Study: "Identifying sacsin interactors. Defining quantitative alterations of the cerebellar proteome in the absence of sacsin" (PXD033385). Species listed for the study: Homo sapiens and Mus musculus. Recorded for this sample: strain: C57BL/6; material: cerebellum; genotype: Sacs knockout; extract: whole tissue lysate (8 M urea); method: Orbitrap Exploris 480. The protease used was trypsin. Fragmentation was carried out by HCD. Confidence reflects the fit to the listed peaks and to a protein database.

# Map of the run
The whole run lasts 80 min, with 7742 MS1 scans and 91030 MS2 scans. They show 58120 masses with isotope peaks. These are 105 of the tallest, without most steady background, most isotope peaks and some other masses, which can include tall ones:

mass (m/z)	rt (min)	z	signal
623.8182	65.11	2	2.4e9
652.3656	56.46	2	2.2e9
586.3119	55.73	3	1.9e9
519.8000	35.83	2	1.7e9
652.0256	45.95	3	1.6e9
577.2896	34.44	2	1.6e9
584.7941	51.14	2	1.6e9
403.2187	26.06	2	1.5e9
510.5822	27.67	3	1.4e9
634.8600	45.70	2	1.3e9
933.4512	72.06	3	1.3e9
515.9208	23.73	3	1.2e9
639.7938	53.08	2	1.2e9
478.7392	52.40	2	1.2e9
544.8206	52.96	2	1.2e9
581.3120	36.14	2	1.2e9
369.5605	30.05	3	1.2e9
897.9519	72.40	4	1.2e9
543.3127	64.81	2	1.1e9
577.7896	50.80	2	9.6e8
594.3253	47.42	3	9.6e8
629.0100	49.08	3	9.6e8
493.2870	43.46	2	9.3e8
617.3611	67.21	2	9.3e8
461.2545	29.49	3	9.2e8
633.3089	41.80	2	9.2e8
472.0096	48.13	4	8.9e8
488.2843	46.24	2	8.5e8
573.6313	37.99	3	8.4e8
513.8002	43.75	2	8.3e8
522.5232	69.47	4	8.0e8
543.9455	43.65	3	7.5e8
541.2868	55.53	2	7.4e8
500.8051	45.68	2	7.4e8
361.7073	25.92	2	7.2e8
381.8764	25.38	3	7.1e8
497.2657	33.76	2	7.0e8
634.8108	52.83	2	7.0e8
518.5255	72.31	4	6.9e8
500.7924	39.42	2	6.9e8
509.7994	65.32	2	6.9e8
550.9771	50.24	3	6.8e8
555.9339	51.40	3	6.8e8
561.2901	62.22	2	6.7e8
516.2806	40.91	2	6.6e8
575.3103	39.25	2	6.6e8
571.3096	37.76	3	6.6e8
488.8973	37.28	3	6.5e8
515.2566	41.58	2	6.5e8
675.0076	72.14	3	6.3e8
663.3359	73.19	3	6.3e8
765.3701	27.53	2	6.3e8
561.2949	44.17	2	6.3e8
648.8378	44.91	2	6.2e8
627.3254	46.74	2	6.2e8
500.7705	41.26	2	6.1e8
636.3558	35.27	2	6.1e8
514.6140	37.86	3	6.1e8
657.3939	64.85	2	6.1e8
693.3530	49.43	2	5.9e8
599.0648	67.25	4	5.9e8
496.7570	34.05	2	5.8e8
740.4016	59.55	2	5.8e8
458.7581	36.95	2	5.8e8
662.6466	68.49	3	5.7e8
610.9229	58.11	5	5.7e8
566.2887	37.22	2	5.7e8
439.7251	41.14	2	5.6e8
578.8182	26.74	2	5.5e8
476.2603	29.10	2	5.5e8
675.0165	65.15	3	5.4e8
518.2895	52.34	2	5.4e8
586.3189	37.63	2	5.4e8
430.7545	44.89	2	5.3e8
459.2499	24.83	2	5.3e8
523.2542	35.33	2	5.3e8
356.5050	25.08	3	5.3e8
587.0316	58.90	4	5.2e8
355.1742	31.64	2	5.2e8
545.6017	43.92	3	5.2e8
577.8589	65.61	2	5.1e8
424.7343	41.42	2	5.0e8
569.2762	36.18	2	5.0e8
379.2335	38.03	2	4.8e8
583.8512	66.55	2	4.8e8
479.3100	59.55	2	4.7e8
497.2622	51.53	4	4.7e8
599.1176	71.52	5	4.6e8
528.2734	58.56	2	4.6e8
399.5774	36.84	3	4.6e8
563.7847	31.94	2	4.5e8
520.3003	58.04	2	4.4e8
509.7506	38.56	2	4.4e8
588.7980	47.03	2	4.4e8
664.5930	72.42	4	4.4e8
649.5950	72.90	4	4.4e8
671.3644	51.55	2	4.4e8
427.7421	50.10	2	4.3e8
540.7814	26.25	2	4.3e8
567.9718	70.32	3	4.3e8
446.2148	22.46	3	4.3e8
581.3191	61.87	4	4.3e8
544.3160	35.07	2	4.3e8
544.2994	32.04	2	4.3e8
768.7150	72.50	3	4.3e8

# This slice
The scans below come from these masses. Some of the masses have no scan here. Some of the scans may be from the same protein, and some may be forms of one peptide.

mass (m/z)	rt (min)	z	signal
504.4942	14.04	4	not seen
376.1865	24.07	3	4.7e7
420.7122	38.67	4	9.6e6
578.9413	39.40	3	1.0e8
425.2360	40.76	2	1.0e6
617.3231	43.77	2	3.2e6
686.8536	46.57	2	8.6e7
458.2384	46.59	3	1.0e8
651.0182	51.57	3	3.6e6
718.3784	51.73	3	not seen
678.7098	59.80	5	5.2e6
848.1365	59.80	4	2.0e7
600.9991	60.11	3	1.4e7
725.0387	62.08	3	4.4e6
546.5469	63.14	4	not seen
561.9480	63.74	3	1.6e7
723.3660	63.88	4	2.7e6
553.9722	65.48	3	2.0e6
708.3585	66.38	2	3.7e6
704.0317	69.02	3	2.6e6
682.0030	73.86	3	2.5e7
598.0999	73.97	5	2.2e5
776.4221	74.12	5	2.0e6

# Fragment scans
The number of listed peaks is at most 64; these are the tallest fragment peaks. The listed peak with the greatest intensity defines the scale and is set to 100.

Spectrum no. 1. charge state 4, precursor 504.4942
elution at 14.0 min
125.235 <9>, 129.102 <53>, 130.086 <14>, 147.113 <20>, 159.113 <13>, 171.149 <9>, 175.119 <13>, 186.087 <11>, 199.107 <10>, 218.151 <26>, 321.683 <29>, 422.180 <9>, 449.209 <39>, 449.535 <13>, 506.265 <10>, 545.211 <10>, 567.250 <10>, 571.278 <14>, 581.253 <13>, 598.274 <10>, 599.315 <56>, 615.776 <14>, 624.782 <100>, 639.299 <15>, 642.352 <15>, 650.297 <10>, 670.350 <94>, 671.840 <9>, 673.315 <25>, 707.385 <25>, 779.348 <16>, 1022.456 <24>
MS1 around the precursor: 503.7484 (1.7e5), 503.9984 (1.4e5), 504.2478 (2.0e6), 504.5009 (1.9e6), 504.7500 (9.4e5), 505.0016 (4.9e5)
Top hit: VVREDAPPEDKESESEAK
Estimated probability: 99%
Other contenders: nothing close
Fragment assignments: y1-H2O at 129.10 | y1-NH3 at 130.09 | y1 at 147.11 | a2 at 171.15 | y2 at 218.15 | y12(3+) at 449.21 | y10-H2O(2+) at 567.25 | b5 at 599.32 | y11-H2O(2+) at 615.78 | y11(2+) at 624.78 | y17(3+) at 639.30 | y6 at 650.30 | b6 at 670.35 | y12(2+) at 673.32 | y7 at 779.35 | y9 at 1022.46

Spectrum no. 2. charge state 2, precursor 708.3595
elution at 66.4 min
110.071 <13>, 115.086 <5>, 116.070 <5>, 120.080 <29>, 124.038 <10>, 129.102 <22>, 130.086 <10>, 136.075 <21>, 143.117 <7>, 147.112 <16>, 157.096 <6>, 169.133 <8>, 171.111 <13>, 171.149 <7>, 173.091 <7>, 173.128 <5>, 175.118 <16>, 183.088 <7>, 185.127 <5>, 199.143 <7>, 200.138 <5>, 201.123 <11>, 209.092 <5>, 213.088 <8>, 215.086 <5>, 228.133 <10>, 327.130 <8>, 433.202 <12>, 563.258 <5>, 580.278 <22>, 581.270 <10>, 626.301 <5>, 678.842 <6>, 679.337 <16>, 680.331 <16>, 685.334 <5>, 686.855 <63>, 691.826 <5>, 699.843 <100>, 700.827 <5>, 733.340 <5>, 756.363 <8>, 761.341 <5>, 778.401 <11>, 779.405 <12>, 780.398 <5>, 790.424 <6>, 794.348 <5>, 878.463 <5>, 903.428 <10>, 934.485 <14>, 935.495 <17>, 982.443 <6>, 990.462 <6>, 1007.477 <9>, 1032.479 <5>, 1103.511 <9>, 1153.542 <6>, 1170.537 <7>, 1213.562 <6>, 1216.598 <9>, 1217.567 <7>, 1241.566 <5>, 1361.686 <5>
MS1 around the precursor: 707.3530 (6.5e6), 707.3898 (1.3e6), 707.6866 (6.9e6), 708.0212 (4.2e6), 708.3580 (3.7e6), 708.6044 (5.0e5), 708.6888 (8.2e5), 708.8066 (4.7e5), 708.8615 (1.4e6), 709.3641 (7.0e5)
Top hit: [+43.0058]-RIAEFAFEYAR
Estimated probability: 85%
Other contenders: other (15%)
Fragment assignments: Imm-F at 120.08 | Imm-Y at 136.08 | y1 at 175.12 | y5 at 685.33 | parent-NH3(2+) at 699.84 | y6 at 756.36 | b7 at 878.46 | y7 at 903.43 | b8-NH3 at 990.46 | b8 at 1007.48 | y8 at 1032.48 | y9 at 1103.51 | b9-NH3 at 1153.54 | b9 at 1170.54 | y10 at 1216.60

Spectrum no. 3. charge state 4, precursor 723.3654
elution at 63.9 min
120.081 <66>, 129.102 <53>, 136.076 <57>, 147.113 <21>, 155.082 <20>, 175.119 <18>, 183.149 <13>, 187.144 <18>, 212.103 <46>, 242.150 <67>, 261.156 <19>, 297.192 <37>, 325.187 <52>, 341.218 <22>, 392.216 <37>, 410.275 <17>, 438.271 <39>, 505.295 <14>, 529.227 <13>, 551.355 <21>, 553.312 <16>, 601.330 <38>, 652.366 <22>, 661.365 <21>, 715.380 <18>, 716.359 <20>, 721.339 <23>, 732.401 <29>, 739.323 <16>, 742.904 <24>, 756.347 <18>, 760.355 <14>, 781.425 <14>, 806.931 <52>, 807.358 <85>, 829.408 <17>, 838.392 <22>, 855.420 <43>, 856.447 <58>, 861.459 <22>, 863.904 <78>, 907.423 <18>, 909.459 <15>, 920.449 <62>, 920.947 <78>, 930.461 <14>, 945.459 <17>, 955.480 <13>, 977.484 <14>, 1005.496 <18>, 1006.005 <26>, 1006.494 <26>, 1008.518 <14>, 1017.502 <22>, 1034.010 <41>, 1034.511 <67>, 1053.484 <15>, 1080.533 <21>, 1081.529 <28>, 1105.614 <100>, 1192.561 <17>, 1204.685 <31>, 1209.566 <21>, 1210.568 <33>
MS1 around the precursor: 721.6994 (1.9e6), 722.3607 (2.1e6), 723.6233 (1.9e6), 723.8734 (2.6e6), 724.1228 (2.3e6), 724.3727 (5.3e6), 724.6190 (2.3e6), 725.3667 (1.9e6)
Top hit: LNLYLDSVNESQFC[+57.0215]VNIPTVRDYK isolated at M+3
Estimated probability: 70%
Other contenders: other (30%)
Fragment assignments: Imm-F at 120.08 | y1-H2O at 129.10 | Imm-Y at 136.08 | y1 at 147.11 | b3 at 341.22 | y9(2+) at 553.31 | b6-NH3 at 715.38 | b6 at 732.40 | y6 at 781.43 | y14-NH3(2+) at 855.42 | y7-NH3 at 861.46 | y9 at 1105.61 | y20(2+) at 1192.56 | y10 at 1204.69

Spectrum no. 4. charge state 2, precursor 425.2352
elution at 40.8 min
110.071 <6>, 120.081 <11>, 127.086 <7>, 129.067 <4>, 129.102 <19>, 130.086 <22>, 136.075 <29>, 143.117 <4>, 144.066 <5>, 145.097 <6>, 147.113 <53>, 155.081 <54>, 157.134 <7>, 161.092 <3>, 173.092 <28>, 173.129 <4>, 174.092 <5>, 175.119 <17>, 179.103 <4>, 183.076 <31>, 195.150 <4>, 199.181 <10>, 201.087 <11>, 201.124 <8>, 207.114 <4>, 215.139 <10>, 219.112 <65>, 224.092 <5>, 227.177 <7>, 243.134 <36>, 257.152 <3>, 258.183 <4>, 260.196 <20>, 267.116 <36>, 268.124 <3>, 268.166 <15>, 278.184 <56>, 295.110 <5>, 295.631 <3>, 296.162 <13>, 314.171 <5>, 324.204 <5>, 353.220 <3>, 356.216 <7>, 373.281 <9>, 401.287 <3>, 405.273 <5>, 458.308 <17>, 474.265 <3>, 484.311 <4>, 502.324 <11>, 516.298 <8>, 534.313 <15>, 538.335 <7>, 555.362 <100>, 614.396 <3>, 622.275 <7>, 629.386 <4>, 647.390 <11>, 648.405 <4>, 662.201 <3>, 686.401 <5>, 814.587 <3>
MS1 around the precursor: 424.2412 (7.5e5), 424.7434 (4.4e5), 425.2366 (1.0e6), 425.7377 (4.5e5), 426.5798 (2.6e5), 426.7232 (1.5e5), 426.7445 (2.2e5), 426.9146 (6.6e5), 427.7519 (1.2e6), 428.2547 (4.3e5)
Top hit: YMPGLLR
Estimated probability: 85%
Other contenders: other (15%)
Fragment assignments: Imm-Y at 136.08 | y1 at 175.12 | a2 at 267.12 | PGL internal at 268.17 | y5(2+) at 278.18 | b2 at 295.11 | y3 at 401.29 | y4 at 458.31 | y5-NH3 at 538.34 | y5 at 555.36 | y6 at 686.40

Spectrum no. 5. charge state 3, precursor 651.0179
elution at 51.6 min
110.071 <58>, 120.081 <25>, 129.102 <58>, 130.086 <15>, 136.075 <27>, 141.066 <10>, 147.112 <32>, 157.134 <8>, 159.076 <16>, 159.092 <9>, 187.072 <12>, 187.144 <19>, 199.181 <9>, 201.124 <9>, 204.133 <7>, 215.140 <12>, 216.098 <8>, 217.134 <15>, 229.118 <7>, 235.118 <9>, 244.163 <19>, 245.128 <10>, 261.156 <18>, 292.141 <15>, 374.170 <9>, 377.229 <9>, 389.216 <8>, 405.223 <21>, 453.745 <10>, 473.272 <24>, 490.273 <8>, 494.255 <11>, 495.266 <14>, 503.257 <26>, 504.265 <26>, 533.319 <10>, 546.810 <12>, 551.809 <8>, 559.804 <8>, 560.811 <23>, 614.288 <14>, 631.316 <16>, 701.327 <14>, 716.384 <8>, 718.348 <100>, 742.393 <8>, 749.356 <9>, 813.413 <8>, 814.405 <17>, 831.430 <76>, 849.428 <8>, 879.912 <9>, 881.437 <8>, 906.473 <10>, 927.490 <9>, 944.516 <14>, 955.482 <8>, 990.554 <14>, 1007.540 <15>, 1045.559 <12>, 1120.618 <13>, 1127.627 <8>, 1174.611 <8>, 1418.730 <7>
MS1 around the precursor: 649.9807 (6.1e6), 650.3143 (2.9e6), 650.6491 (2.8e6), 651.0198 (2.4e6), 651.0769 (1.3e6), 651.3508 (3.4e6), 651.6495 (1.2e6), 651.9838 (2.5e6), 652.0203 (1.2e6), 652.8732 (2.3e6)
Top hit: SIRNPRDPALLQQWEK
Estimated probability: 90%
Other contenders: nothing close
Fragment assignments: y1-H2O at 129.10 | y1-NH3 at 130.09 | y1 at 147.11 | Imm-W at 159.09 | b2 at 201.12 | b9-H2O(2+) at 495.27 | b9(2+) at 504.27 | b10-H2O(2+) at 551.81 | b10(2+) at 560.81 | y5-NH3 at 701.33 | y5 at 718.35 | y6-H2O at 813.41 | y6-NH3 at 814.41 | y6 at 831.43 | y7-NH3 at 927.49 | y7 at 944.52 | b9 at 1007.54 | b10 at 1120.62

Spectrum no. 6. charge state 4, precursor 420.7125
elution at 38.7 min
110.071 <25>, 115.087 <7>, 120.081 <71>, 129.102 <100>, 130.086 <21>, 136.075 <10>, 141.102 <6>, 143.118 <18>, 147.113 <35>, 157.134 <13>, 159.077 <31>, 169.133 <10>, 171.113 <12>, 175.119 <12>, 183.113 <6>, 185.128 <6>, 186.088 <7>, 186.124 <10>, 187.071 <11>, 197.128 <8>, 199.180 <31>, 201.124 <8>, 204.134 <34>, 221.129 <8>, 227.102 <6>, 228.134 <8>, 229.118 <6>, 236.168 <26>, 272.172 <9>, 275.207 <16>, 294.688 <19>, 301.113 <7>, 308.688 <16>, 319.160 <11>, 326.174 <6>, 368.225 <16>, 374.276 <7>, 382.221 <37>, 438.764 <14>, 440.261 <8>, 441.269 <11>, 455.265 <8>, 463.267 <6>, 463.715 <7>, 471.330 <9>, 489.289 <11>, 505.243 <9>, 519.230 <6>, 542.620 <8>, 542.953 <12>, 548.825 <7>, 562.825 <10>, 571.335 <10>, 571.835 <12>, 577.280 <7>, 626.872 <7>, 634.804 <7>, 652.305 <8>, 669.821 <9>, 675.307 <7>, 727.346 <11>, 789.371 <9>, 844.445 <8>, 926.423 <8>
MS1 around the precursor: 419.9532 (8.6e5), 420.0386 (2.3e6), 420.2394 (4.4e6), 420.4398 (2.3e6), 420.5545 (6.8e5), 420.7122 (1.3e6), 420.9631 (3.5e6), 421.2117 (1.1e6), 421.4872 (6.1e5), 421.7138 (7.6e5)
Top hit: LIDANVQHHFWDGK
Estimated probability: 99%
Other contenders: nothing close
Fragment assignments: Imm-H at 110.07 | Imm-F at 120.08 | y1-H2O at 129.10 | y1-NH3 at 130.09 | y1 at 147.11 | y2-H2O at 186.12 | a2 at 199.18 | y2 at 204.13 | DAN internal at 301.11 | y3 at 319.16 | y7(2+) at 463.72 | y4 at 505.24 | y8-NH3(2+) at 519.23 | y9(2+) at 577.28 | y5 at 652.31 | y11(2+) at 669.82 | y12(2+) at 727.35 | y6 at 789.37 | y7 at 926.42

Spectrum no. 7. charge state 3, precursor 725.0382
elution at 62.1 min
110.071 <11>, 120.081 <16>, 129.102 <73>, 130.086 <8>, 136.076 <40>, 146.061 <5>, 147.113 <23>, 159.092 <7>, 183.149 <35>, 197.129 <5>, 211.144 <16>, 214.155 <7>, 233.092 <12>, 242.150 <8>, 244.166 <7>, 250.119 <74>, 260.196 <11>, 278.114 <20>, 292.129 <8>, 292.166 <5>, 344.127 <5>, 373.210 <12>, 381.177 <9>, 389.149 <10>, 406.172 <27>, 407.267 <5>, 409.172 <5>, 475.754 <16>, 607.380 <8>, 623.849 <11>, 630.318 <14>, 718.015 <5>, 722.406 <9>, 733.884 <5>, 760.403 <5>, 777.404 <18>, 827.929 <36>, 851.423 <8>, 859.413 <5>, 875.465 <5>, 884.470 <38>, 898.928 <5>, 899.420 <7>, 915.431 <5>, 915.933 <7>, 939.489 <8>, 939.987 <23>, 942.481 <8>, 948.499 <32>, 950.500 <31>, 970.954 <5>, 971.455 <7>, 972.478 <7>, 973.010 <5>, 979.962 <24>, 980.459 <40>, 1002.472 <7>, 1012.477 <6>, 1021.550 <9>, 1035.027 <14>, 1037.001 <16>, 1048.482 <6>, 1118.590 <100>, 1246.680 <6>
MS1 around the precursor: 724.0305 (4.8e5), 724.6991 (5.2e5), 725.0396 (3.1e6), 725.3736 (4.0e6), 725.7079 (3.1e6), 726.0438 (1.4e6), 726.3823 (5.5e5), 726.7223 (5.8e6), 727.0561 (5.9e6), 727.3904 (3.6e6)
Top hit: NYQLTSGYKPAPMDLSFIK
Estimated probability: 99%
Other contenders: nothing close
Fragment assignments: Imm-F at 120.08 | y1-H2O at 129.10 | y1-NH3 at 130.09 | Imm-Y at 136.08 | y1 at 147.11 | QL-CO internal at 214.16 | QL internal at 242.15 | a2 at 250.12 | y2 at 260.20 | b2 at 278.11 | YQ internal at 292.13 | YK internal at 292.17 | PMD internal at 344.13 | b3-NH3 at 389.15 | b3 at 406.17 | y3 at 407.27 | TSGY internal at 409.17 | y8(2+) at 475.75 | y5 at 607.38 | y11(2+) at 623.85 | y6 at 722.41 | y13(2+) at 733.88 | y14(2+) at 777.40 | y15(2+) at 827.93 | y16-H2O(2+) at 875.47 | y16(2+) at 884.47 | y17-H2O(2+) at 939.49 | y17-NH3(2+) at 939.99 | y17(2+) at 948.50 | y8 at 950.50 | y10 at 1118.59 | y11 at 1246.68

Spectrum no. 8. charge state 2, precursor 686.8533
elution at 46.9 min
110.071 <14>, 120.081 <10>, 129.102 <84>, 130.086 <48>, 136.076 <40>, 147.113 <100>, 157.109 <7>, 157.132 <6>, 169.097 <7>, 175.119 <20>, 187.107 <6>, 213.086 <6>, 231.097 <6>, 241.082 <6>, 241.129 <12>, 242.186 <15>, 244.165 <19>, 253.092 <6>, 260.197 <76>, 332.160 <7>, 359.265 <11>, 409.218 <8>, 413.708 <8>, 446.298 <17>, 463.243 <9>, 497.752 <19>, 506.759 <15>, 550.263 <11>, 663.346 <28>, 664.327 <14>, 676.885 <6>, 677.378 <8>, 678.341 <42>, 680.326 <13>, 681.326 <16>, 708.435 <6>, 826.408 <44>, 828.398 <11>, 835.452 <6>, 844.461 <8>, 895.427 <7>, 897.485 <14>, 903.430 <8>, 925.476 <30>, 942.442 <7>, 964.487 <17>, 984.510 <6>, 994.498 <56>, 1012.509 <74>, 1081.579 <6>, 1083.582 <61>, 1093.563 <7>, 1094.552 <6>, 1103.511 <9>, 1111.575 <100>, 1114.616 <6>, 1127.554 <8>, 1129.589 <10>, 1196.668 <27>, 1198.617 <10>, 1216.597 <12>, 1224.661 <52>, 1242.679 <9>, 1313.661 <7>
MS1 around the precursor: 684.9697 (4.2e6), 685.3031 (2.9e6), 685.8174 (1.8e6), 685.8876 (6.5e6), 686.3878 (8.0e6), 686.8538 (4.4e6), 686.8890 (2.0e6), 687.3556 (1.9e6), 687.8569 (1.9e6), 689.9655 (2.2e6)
Compared with scan 2, the neutral mass is about 43.01 Da lighter. Shared peaks include scan 2's y1, y7, y9 and y10. Shifted by that mass: scan 2's b7 to 835.45, b8 to 964.49.
Top hit: RIAEFAFEYAR
Estimated probability: 90%
Other contenders: nothing close
Fragment assignments: Imm-F at 120.08 | Imm-Y at 136.08 | y1-H2O at 157.11 | y1 at 175.12 | y3 at 409.22 | parent-NH3(2+) at 678.34 | b7 at 835.45 | y7 at 903.43 | b8 at 964.49 | y9 at 1103.51 | b9 at 1127.55 | y10 at 1216.60
Looks chimeric with: TRYEIYVSVLK [z=2] - y1 at 147.11 | y2 at 260.20 | y3 at 359.27 | y4 at 446.30 | b4 at 550.26 | b5 at 663.35 | b6 at 826.41 | b7 at 925.48 | b8 at 1012.51 | b9 at 1111.58 | b10 at 1224.66

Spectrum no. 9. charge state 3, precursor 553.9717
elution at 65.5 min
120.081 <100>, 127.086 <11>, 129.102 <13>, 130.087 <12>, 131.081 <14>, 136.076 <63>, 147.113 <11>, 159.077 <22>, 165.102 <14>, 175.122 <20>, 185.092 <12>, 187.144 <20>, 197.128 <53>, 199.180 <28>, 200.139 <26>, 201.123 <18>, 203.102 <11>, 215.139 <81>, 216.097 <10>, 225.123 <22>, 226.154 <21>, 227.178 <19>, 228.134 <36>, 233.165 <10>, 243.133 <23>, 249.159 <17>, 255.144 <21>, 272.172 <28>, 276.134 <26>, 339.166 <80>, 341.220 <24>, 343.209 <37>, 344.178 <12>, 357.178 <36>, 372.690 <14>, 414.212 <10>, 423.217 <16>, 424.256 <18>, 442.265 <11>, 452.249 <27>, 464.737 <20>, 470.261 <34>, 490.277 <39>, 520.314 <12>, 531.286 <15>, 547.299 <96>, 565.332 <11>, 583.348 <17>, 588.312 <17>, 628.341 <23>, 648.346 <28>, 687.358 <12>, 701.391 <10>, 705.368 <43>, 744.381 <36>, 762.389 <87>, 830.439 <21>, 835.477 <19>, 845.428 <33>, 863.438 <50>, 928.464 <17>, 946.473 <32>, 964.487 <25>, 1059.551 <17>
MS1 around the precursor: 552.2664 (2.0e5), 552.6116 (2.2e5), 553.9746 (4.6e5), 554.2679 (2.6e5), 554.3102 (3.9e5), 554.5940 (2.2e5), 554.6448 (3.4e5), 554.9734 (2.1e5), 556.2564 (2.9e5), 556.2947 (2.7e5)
Top hit: ELNLILTTGGTGFAPR
Estimated probability: 99%
Other contenders: nothing close
Fragment assignments: Imm-F at 120.08 | TG-CO internal at 131.08 | TG internal at 159.08 | TT-H2O internal at 185.09 | LI-CO internal at 199.18 | LN-CO internal at 200.14 | TT internal at 203.10 | a2 at 215.14 | TGG internal at 216.10 | b2-H2O at 225.12 | LI internal at 227.18 | LN internal at 228.13 | b2 at 243.13 | y2-NH3 at 255.14 | y2 at 272.17 | GFA internal at 276.13 | b3-H2O at 339.17 | LNL internal at 341.22 | y3 at 343.21 | y7-H2O(2+) at 344.18 | b3 at 357.18 | y8-H2O(2+) at 372.69 | y9-H2O(2+) at 423.22 | a4 at 442.27 | b4-H2O at 452.25 | b4 at 470.26 | y4 at 490.28 | y5 at 547.30 | b5-H2O at 565.33 | b5 at 583.35 | y6 at 648.35 | y7-H2O at 687.36 | y7 at 705.37 | y8-H2O at 744.38 | y8 at 762.39 | y9-H2O at 845.43 | y9 at 863.44 | y10-H2O at 946.47 | y10 at 964.49 | y11-H2O at 1059.55

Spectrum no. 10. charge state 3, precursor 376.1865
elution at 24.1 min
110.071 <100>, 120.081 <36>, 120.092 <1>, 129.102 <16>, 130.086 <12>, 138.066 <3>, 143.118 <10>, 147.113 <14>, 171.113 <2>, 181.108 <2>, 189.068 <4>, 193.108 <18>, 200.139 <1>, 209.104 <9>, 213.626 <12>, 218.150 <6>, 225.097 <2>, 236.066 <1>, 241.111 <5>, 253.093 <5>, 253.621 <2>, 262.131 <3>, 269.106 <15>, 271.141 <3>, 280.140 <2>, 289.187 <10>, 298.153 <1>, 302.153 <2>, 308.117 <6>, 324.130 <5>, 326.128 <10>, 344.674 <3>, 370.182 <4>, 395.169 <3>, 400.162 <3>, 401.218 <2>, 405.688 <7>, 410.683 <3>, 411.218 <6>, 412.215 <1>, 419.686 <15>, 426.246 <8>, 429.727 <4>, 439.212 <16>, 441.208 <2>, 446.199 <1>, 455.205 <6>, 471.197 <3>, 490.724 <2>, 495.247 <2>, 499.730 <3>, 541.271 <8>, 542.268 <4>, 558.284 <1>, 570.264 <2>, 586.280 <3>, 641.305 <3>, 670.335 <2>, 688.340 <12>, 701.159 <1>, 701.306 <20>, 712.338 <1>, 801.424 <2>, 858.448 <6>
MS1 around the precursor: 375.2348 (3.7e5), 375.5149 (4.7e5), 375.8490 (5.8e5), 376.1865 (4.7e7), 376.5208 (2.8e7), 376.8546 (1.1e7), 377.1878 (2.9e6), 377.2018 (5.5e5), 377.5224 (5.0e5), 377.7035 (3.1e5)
Top hit: HMGLFDHAAK
Estimated probability: 99%
Other contenders: nothing close
Fragment assignments: Imm-H at 110.07 | Imm-F at 120.08 | y1-H2O at 129.10 | y1-NH3 at 130.09 | GL-CO internal at 143.12 | y1 at 147.11 | GL internal at 171.11 | HA-CO internal at 181.11 | MG internal at 189.07 | y2-H2O at 200.14 | HA internal at 209.10 | y4(2+) at 213.63 | y2 at 218.15 | DH-CO internal at 225.10 | a2 at 241.11 | DH internal at 253.09 | y5-H2O(2+) at 262.13 | b2 at 269.11 | y5(2+) at 271.14 | HAA internal at 280.14 | y3 at 289.19 | MGL internal at 302.15 | b3-H2O at 308.12 | DHA internal at 324.13 | b3 at 326.13 | y6(2+) at 344.67 | parent-H2O(3+) at 370.18 | DHAA internal at 395.17 | FDH internal at 400.16 | y7(2+) at 401.22 | b7-H2O(2+) at 410.68 | a4 at 411.22 | b7(2+) at 419.69 | y4 at 426.25 | y8(2+) at 429.73 | b4 at 439.21 | b8-H2O(2+) at 446.20 | b8(2+) at 455.21 | FDHA internal at 471.20 | b9(2+) at 490.72 | y9(2+) at 495.25 | y5 at 541.27 | a5 at 558.28 | b5 at 586.28 | y6-H2O at 670.34 | y6 at 688.34 | b6 at 701.31 | y7 at 801.42 | y8 at 858.45

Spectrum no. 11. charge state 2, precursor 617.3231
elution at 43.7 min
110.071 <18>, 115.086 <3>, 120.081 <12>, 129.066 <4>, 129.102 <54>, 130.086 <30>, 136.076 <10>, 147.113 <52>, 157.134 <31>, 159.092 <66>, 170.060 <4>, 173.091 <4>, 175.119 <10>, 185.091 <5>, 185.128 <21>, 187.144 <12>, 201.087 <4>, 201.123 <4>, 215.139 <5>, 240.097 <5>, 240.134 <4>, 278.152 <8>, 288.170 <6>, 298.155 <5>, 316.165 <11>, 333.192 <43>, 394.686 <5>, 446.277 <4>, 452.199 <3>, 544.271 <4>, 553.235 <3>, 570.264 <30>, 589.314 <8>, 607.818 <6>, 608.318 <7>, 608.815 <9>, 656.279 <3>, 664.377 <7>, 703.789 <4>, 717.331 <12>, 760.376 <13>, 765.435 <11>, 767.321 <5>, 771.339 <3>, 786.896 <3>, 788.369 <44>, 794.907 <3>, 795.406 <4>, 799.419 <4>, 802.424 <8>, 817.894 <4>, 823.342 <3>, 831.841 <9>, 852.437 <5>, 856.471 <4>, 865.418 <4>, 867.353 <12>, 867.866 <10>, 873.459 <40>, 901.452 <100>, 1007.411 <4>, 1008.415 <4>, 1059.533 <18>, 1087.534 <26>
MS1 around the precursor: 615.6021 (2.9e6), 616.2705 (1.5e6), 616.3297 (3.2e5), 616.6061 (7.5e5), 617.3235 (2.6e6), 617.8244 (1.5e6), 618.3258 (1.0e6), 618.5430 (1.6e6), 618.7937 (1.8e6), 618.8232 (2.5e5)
Top hit: RSPNDFALWK
Estimated probability: 99%
Other contenders: nothing close
Fragment assignments: Imm-F at 120.08 | y1-H2O at 129.10 | y1-NH3 at 130.09 | y1 at 147.11 | AL-CO internal at 157.13 | Imm-W at 159.09 | SP internal at 185.09 | AL internal at 185.13 | y2-NH3 at 316.17 | y2 at 333.19 | b7(2+) at 394.69 | y3 at 446.28 | b9(2+) at 544.27 | b5-NH3 at 553.24 | b5 at 570.26 | parent-H2O(2+) at 608.32 | parent-NH3(2+) at 608.82 | y5 at 664.38 | b6 at 717.33 | a7 at 760.38 | b7-NH3 at 771.34 | b7 at 788.37 | a8 at 873.46 | b8 at 901.45 | y9-H2O at 1059.53 | b9 at 1087.53

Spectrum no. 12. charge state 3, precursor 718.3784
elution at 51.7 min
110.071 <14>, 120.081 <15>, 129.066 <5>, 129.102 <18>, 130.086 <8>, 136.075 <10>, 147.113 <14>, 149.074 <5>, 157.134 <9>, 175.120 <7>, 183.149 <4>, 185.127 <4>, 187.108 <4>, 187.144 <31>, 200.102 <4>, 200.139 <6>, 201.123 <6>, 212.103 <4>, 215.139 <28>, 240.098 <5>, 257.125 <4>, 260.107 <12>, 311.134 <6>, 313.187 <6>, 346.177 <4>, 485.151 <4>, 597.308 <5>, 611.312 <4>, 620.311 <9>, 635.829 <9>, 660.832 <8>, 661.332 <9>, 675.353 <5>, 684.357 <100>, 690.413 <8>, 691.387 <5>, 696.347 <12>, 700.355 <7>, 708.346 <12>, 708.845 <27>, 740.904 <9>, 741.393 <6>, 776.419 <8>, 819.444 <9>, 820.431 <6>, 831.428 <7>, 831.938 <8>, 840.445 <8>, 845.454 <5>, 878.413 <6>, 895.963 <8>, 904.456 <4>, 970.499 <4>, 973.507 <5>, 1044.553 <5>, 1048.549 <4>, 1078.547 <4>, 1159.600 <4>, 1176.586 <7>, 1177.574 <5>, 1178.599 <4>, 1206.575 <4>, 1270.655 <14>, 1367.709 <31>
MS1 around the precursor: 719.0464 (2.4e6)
Top hit: TLMQQALPPEAQQVRWEK
Estimated probability: 99%
Other contenders: nothing close
Fragment assignments: y1-H2O at 129.10 | y1-NH3 at 130.09 | y1 at 147.11 | AL-CO internal at 157.13 | AL internal at 185.13 | a2 at 187.14 | QA internal at 200.10 | b2 at 215.14 | QQ internal at 257.13 | MQ internal at 260.11 | QAL internal at 313.19 | b3 at 346.18 | y10(2+) at 635.83 | y11-H2O(2+) at 675.35 | y11(2+) at 684.36 | y12(2+) at 740.90 | y13(2+) at 776.42 | y14-H2O(2+) at 831.43 | y14-NH3(2+) at 831.94 | y14(2+) at 840.45 | y6 at 845.45 | y15-NH3(2+) at 895.96 | y7 at 973.51 | y8 at 1044.55 | y10 at 1270.66 | y11 at 1367.71

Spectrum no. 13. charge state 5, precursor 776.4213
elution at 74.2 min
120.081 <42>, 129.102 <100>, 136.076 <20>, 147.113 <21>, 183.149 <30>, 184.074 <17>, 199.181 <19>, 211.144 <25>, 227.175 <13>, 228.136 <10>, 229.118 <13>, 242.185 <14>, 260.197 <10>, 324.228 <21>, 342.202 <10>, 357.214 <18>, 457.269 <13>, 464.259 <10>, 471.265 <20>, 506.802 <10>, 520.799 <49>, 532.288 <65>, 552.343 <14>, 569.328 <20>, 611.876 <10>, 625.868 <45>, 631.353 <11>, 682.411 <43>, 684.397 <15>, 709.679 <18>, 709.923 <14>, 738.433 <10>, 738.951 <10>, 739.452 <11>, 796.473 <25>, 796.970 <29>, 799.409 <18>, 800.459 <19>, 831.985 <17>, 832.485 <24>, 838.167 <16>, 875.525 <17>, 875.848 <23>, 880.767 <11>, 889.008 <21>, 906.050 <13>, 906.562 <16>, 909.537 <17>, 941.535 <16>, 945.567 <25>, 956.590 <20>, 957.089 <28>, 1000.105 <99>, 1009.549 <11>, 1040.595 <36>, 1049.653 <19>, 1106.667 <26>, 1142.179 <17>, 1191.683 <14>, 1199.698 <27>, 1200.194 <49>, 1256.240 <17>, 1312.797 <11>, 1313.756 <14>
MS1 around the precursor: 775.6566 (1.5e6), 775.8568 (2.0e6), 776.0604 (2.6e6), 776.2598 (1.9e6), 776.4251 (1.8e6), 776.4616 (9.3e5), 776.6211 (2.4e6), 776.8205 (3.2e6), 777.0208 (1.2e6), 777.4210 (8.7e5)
Top hit: LISQIVSSITASLRFDGALNVDLTEFQTNLVPYPR
Estimated probability: 50%
Other contenders: other (50%)
Fragment assignments: Imm-F at 120.08 | Imm-Y at 136.08 | a2 at 199.18 | b2 at 227.18 | y8-H2O(2+) at 471.27 | y4 at 532.29 | y5 at 631.35 | b15-NH3(2+) at 800.46 | y8-H2O at 941.54 | b13 at 1313.76

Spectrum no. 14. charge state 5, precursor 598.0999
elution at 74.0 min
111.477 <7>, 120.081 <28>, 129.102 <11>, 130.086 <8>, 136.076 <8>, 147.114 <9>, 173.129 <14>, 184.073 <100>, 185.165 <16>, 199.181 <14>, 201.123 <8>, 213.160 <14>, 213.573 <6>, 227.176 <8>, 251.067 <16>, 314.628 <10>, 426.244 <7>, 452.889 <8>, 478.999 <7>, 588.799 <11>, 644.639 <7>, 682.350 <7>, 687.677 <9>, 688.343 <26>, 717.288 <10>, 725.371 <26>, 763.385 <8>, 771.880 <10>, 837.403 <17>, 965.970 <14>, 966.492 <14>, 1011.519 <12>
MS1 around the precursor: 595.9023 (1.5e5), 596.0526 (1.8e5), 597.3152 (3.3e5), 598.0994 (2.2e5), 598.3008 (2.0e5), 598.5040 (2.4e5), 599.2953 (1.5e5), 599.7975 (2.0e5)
Top hit: DM[+15.9949]ANPTALLLSAVMMLRHM[+15.9949]GLFDHAAK
Estimated probability: 50%
Other contenders: DM[+15.9949]ANPTALLLSAVMM[+15.9949]LRHMGLFDHAAK (35%); DM[+15.9949]ANPTALLLSAVM[+15.9949]MLRHMGLFDHAAK (5%)
The fragments leave the site open.
Fragment assignments, assuming the first: Imm-F at 120.08 | y1-H2O at 129.10 | y1-NH3 at 130.09 | y1 at 147.11 | y2-NH3 at 201.12 | y4 at 426.24 | y6 at 688.34 | b7 at 717.29 | y13-NH3(2+) at 763.39 | y13(2+) at 771.88 | y14(2+) at 837.40 | y17(2+) at 965.97

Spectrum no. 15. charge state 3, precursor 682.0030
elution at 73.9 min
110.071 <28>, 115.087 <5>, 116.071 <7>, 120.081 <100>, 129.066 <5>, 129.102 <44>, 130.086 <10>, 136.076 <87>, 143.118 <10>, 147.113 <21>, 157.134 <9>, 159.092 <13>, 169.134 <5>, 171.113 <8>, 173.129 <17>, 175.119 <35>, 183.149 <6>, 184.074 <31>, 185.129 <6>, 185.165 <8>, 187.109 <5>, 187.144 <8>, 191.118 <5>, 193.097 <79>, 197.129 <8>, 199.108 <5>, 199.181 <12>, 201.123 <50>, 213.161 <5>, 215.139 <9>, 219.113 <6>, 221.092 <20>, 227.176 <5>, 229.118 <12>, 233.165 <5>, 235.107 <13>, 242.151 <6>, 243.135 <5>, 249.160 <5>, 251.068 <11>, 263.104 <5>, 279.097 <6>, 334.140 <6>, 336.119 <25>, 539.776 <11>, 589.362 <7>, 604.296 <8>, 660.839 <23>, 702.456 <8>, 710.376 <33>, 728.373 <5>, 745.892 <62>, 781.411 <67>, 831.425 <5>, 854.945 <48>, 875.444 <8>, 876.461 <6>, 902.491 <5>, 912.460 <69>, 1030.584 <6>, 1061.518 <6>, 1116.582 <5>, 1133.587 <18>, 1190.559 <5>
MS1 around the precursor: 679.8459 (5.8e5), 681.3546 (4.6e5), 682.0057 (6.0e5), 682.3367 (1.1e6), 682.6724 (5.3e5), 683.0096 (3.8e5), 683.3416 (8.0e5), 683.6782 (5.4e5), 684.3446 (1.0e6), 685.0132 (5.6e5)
Top hit: GYDFAAVLEWFAERVDR
Estimated probability: 99%
Other contenders: nothing close
Fragment assignments: Imm-F at 120.08 | Imm-Y at 136.08 | AV-CO internal at 143.12 | Imm-W at 159.09 | AV internal at 171.11 | y1 at 175.12 | VL-CO internal at 185.17 | FA-CO internal at 191.12 | a2 at 193.10 | VL internal at 213.16 | LE-CO internal at 215.14 | FA internal at 219.11 | b2 at 221.09 | DF-CO internal at 235.11 | AAV internal at 242.15 | LE internal at 243.14 | DF internal at 263.10 | YD internal at 279.10 | DFA internal at 334.14 | b3 at 336.12 | y8(2+) at 539.78 | y9(2+) at 604.30 | y10(2+) at 660.84 | y11(2+) at 710.38 | y6-NH3 at 728.37 | y12(2+) at 745.89 | y13(2+) at 781.41 | y14(2+) at 854.95 | y7-NH3 at 875.44 | y15(2+) at 912.46 | y8-NH3 at 1061.52 | y9-NH3 at 1190.56

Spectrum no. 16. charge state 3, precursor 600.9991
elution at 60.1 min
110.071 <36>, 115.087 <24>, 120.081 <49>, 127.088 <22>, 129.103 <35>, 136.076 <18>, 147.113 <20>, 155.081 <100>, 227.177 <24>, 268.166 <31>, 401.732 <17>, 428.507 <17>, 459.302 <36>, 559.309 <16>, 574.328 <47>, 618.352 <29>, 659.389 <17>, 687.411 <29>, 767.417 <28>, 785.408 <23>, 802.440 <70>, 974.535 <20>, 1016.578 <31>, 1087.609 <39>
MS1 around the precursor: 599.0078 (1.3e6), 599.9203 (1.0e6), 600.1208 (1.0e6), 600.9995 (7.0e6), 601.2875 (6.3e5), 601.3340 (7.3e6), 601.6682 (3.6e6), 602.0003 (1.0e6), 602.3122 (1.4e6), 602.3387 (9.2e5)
Top hit: PGLPTTFATLDIDGVRK
Estimated probability: 99%
Other contenders: nothing close
Fragment assignments: Imm-F at 120.08 | a2 at 127.09 | y1-H2O at 129.10 | y1 at 147.11 | b2 at 155.08 | b3 at 268.17 | y4 at 459.30 | y5 at 574.33 | y6 at 687.41 | y14(2+) at 767.42 | b8 at 785.41 | y7 at 802.44 | y9 at 1016.58 | y10 at 1087.61

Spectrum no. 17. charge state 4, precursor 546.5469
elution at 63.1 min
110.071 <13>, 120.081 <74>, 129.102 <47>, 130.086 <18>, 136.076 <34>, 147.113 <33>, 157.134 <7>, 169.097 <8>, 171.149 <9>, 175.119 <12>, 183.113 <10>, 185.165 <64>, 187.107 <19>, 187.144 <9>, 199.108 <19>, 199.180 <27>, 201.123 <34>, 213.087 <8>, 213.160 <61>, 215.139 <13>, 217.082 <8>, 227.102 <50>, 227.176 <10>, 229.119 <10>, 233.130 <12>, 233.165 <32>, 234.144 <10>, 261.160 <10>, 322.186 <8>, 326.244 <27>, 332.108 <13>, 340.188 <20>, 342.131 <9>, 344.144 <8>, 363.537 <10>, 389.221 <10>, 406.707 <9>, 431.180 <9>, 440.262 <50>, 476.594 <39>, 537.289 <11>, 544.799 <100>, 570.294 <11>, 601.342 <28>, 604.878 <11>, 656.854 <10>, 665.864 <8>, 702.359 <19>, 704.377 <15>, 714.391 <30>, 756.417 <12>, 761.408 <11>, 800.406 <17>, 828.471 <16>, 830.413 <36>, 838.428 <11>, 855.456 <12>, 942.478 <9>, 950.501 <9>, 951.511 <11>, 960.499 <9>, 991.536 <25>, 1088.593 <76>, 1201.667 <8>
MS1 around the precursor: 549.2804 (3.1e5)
Top hit: VLIVSEDPELPYMRPPLSK
Estimated probability: 99%
Other contenders: nothing close
Fragment assignments: y1-H2O at 129.10 | y1-NH3 at 130.09 | Imm-Y at 136.08 | y1 at 147.11 | VS-H2O internal at 169.10 | LS-H2O internal at 183.11 | a2 at 185.17 | VS internal at 187.11 | PE-CO internal at 199.11 | LI-CO internal at 199.18 | LS internal at 201.12 | DP internal at 213.09 | b2 at 213.16 | SE internal at 217.08 | PE internal at 227.10 | LI internal at 227.18 | y2 at 234.14 | b3 at 326.24 | SED internal at 332.11 | PEL internal at 340.19 | EDP internal at 342.13 | y9(3+) at 363.54 | VSED internal at 431.18 | y12(3+) at 476.59 | y9(2+) at 544.80 | y10(2+) at 601.34 | y11-H2O(2+) at 656.85 | y11(2+) at 665.86 | y12(2+) at 714.39 | b7 at 756.42 | y7 at 828.47 | y8 at 991.54 | y9 at 1088.59 | y10 at 1201.67

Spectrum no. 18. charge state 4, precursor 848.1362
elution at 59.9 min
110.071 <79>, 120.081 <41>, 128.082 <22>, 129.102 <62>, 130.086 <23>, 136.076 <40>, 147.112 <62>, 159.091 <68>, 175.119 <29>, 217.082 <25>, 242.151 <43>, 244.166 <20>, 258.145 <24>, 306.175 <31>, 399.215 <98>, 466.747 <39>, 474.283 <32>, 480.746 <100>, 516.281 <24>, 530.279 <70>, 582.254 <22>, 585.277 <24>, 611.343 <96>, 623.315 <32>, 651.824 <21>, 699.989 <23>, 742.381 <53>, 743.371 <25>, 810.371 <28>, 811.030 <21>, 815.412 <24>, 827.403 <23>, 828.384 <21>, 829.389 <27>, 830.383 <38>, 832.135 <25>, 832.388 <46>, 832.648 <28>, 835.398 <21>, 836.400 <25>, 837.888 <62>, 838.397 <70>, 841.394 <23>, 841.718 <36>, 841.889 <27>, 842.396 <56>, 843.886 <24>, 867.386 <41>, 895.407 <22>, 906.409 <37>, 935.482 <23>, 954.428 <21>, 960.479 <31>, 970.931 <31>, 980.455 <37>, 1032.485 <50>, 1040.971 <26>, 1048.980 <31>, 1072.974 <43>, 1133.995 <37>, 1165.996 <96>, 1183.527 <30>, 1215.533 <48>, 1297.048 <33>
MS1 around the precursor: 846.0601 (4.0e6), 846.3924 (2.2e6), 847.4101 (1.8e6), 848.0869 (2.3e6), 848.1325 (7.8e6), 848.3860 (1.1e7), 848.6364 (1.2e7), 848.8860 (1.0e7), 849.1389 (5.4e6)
Top hit: RAFVHWYVGEGM[+15.9949]EEGEFSEAREDMAALEK
Estimated probability: 90%
Other contenders: nothing close
Fragment assignments: Imm-H at 110.07 | Imm-F at 120.08 | y1-H2O at 129.10 | y1-NH3 at 130.09 | Imm-Y at 136.08 | y1 at 147.11 | Imm-W at 159.09 | SE internal at 217.08 | y2-H2O at 258.15 | b5(2+) at 306.18 | b6(2+) at 399.22 | b4 at 474.28 | b7(2+) at 480.75 | b8(2+) at 530.28 | b5 at 611.34 | b10(2+) at 623.32 | b11(2+) at 651.82 | parent-CH4SO(4+) at 832.14 | parent-CH4SO(4+) M+1 at 832.39 | y15(2+) at 841.89 | parent-NH3(4+) at 843.89 | y8 at 906.41 | b7 at 960.48 | y17(2+) at 970.93 | y19(2+) at 1072.97 | y21-CH4SO(2+) at 1134.00 | y21(2+) at 1166.00 | y22-CH4SO(2+) at 1183.53 | y22(2+) at 1215.53 | y23(2+) at 1297.05

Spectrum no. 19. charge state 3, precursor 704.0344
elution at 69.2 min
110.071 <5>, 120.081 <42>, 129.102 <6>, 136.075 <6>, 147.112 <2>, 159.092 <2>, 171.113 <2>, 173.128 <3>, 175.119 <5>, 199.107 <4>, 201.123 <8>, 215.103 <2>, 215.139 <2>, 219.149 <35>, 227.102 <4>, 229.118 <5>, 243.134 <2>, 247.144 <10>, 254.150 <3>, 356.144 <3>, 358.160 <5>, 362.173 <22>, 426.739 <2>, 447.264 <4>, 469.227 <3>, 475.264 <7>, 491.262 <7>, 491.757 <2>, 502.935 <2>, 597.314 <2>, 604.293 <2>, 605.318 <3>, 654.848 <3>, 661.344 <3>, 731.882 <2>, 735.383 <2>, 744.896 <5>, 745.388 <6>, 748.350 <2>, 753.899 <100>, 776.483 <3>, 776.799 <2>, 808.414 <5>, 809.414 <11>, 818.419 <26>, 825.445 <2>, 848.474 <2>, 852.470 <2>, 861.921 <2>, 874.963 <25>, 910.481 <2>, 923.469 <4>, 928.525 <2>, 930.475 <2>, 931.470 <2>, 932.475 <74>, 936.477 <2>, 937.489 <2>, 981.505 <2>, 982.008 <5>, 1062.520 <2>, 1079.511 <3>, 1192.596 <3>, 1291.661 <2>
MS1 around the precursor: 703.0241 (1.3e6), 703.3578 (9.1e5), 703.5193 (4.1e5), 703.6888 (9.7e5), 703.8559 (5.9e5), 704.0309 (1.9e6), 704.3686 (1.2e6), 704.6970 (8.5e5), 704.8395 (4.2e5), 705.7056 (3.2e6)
Top hit: FVDLEPTVIDEVRTGTYR
Estimated probability: 99%
Other contenders: nothing close
Fragment assignments: Imm-F at 120.08 | Imm-Y at 136.08 | PT-CO internal at 171.11 | TV-CO internal at 173.13 | y1 at 175.12 | PT internal at 199.11 | TV internal at 201.12 | VD internal at 215.10 | LE-CO internal at 215.14 | a2 at 219.15 | EP internal at 227.10 | DL internal at 229.12 | LE internal at 243.13 | b2 at 247.14 | DLE internal at 358.16 | b3 at 362.17 | y7(2+) at 426.74 | y8(2+) at 491.26 | b5 at 604.29 | y10(2+) at 605.32 | y11(2+) at 654.85 | y6-H2O at 735.38 | y13-H2O(2+) at 744.90 | y13-NH3(2+) at 745.39 | y13(2+) at 753.90 | y14-H2O(2+) at 809.41 | y14(2+) at 818.42 | y7 at 852.47 | y15(2+) at 874.96 | y16-H2O(2+) at 923.47 | y16(2+) at 932.48 | y8 at 981.51 | y17(2+) at 982.01 | y9-NH3 at 1079.51 | y10-NH3 at 1192.60 | y11-NH3 at 1291.66

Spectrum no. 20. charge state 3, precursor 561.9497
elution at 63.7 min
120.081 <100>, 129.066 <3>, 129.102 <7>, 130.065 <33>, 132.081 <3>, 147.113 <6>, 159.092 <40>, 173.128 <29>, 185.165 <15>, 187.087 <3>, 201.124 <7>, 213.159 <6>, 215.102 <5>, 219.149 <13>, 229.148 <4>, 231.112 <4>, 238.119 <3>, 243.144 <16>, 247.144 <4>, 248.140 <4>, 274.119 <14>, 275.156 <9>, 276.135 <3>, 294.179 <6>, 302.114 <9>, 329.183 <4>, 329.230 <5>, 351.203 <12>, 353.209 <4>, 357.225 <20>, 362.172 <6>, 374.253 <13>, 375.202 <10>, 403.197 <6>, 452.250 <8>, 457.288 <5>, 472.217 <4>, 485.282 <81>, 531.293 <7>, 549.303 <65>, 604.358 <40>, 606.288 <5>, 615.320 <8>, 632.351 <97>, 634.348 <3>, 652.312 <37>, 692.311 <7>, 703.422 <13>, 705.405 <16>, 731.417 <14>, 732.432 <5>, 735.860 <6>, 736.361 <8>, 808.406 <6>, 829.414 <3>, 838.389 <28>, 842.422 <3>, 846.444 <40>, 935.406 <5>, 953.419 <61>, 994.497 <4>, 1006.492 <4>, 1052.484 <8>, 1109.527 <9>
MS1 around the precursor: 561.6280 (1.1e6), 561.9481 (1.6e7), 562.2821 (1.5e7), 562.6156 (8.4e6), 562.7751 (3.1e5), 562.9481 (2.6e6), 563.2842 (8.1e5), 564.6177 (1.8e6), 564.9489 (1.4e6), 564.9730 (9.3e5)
Top hit: RSIQFVDWCPTGFK
Estimated probability: 99%
Other contenders: nothing close
Fragment assignments: Imm-F at 120.08 | y1-H2O at 129.10 | y1 at 147.11 | Imm-W at 159.09 | SI-CO internal at 173.13 | SI internal at 201.12 | VD internal at 215.10 | FV-CO internal at 219.15 | b4(2+) at 243.14 | FV internal at 247.14 | QF-CO internal at 248.14 | DW-CO internal at 274.12 | y5(2+) at 275.16 | QF internal at 276.14 | y2 at 294.18 | DW internal at 302.11 | SIQ internal at 329.18 | a3 at 329.23 | y3 at 351.20 | b3 at 357.23 | FVD internal at 362.17 | QFV internal at 375.20 | PTGF internal at 403.20 | y4 at 452.25 | a4 at 457.29 | b4 at 485.28 | y5-H2O at 531.29 | y5 at 549.30 | a5 at 604.36 | b5-NH3 at 615.32 | b5 at 632.35 | y6 at 652.31 | a6 at 703.42 | b6 at 731.42 | b7-NH3 at 829.41 | y7 at 838.39 | parent(2+) at 842.42 | b7 at 846.44 | y8-H2O at 935.41 | y8 at 953.42 | y9 at 1052.48

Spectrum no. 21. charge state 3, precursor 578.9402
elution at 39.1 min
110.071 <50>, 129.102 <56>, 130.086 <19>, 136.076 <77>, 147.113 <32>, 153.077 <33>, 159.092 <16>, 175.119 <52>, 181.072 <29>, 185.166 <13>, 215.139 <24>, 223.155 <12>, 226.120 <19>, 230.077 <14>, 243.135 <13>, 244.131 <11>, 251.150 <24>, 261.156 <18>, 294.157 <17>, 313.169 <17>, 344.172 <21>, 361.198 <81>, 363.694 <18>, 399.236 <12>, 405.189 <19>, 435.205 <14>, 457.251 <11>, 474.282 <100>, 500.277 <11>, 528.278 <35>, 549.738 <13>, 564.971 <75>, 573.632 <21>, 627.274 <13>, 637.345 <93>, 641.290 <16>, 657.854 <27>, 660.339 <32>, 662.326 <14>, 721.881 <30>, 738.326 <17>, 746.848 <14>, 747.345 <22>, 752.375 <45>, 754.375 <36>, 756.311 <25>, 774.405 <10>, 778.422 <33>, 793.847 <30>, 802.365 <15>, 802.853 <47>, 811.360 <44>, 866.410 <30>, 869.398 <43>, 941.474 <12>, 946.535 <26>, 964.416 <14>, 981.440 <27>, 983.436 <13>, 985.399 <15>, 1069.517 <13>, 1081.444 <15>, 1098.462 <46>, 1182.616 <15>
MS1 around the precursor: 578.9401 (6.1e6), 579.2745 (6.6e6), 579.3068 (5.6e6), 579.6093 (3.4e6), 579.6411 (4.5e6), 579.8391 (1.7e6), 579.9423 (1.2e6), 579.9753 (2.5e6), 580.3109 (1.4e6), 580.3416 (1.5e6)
Top hit: IEREPEDNDYLWR
Estimated probability: 99%
Other contenders: nothing close
Fragment assignments: Imm-Y at 136.08 | Imm-W at 159.09 | y1 at 175.12 | a2 at 215.14 | DN internal at 230.08 | b2 at 243.14 | b5(2+) at 313.17 | y2-NH3 at 344.17 | y2 at 361.20 | b3 at 399.24 | b7(2+) at 435.21 | y3-NH3 at 457.25 | y3 at 474.28 | b4 at 528.28 | b9(2+) at 549.74 | y4 at 637.35 | y11-NH3(2+) at 738.33 | y11(2+) at 746.85 | y11(2+) M+1 at 747.35 | y5 at 752.38 | b6 at 754.38 | y12-H2O(2+) at 802.37 | y12-NH3(2+) at 802.85 | y12(2+) at 811.36 | y6 at 866.41 | b7 at 869.40 | y7-NH3 at 964.42 | y7 at 981.44 | b8 at 983.44 | b9-NH3 at 1081.44 | b9 at 1098.46

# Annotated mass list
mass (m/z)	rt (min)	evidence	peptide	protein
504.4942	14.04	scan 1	VVREDAPPEDKESESEAK	Cds2
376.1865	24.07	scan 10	HMGLFDHAAK	Idh3a
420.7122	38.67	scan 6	LIDANVQHHFWDGK	Scrg1
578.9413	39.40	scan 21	IEREPEDNDYLWR	Slc4a4
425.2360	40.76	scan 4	YMPGLLR	Ryr2
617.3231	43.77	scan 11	RSPNDFALWK	Cars1
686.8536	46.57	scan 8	RIAEFAFEYAR	Idh3a
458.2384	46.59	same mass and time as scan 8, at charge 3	RIAEFAFEYAR	Idh3a
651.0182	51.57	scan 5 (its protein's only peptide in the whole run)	SIRNPRDPALLQQWEK	Fer1l5 (rests on one peptide)
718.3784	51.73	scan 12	TLMQQALPPEAQQVRWEK	Gga1
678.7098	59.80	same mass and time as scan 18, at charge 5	RAFVHWYVGEGM[+15.9949]EEGEFSEAREDMAALEK	Tuba1b (or a close relative)
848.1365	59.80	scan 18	RAFVHWYVGEGM[+15.9949]EEGEFSEAREDMAALEK	Tuba1b (or a close relative)
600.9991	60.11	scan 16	PGLPTTFATLDIDGVRK	Gphn
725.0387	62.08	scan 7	NYQLTSGYKPAPMDLSFIK	Ryr2
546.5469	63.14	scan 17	VLIVSEDPELPYMRPPLSK	Aifm1
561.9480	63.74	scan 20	RSIQFVDWCPTGFK	Tuba1b (or a close relative)
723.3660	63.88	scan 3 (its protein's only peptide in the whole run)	LNLYLDSVNESQFC[+57.0215]VNIPTVRDYK isolated at M+3 (uncertain)	Cd109, if the peptide is right (rests on one peptide)
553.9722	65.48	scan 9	ELNLILTTGGTGFAPR	Gphn
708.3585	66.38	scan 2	[+43.0058]-RIAEFAFEYAR	Idh3a
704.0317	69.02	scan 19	FVDLEPTVIDEVRTGTYR	Tuba1b (or a close relative)
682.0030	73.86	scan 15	GYDFAAVLEWFAERVDR	Ehd3 (or a close relative)
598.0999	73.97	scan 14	DM[+15.9949]ANPTALLLSAVMMLRHM[+15.9949]GLFDHAAK (site uncertain)	Idh3a
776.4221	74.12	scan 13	LISQIVSSITASLRFDGALNVDLTEFQTNLVPYPR (uncertain)	Tuba1b (or a close relative), if the peptide is right

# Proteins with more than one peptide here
- Scans 2, 8, 10 and 14: 3 peptides of Isocitrate dehydrogenase [NAD] subunit alpha, mitochondrial (Idh3a, Q9D6R2). These scans cover residues 178-188 and 300-326 of its 366 residues.
- Scans 4 and 7: 2 peptides of Ryanodine receptor 2 (Ryr2, E9Q401). These scans cover residues 969-987 and 1694-1700 of its 4966 residues.
- Scans 9 and 16: 2 peptides of Gephyrin (Gphn, Q8BUV3). These scans cover residues 78-93 and 636-652 of its 769 residues.
- Scans 18, 19 and 20: 3 peptides of Tubulin alpha-1B chain (Tuba1b, P05213). These scans cover residues 67-84, 339-352 and 402-430 of its 451 residues. Each could also come from a close relative. Scan 13 may belong here too.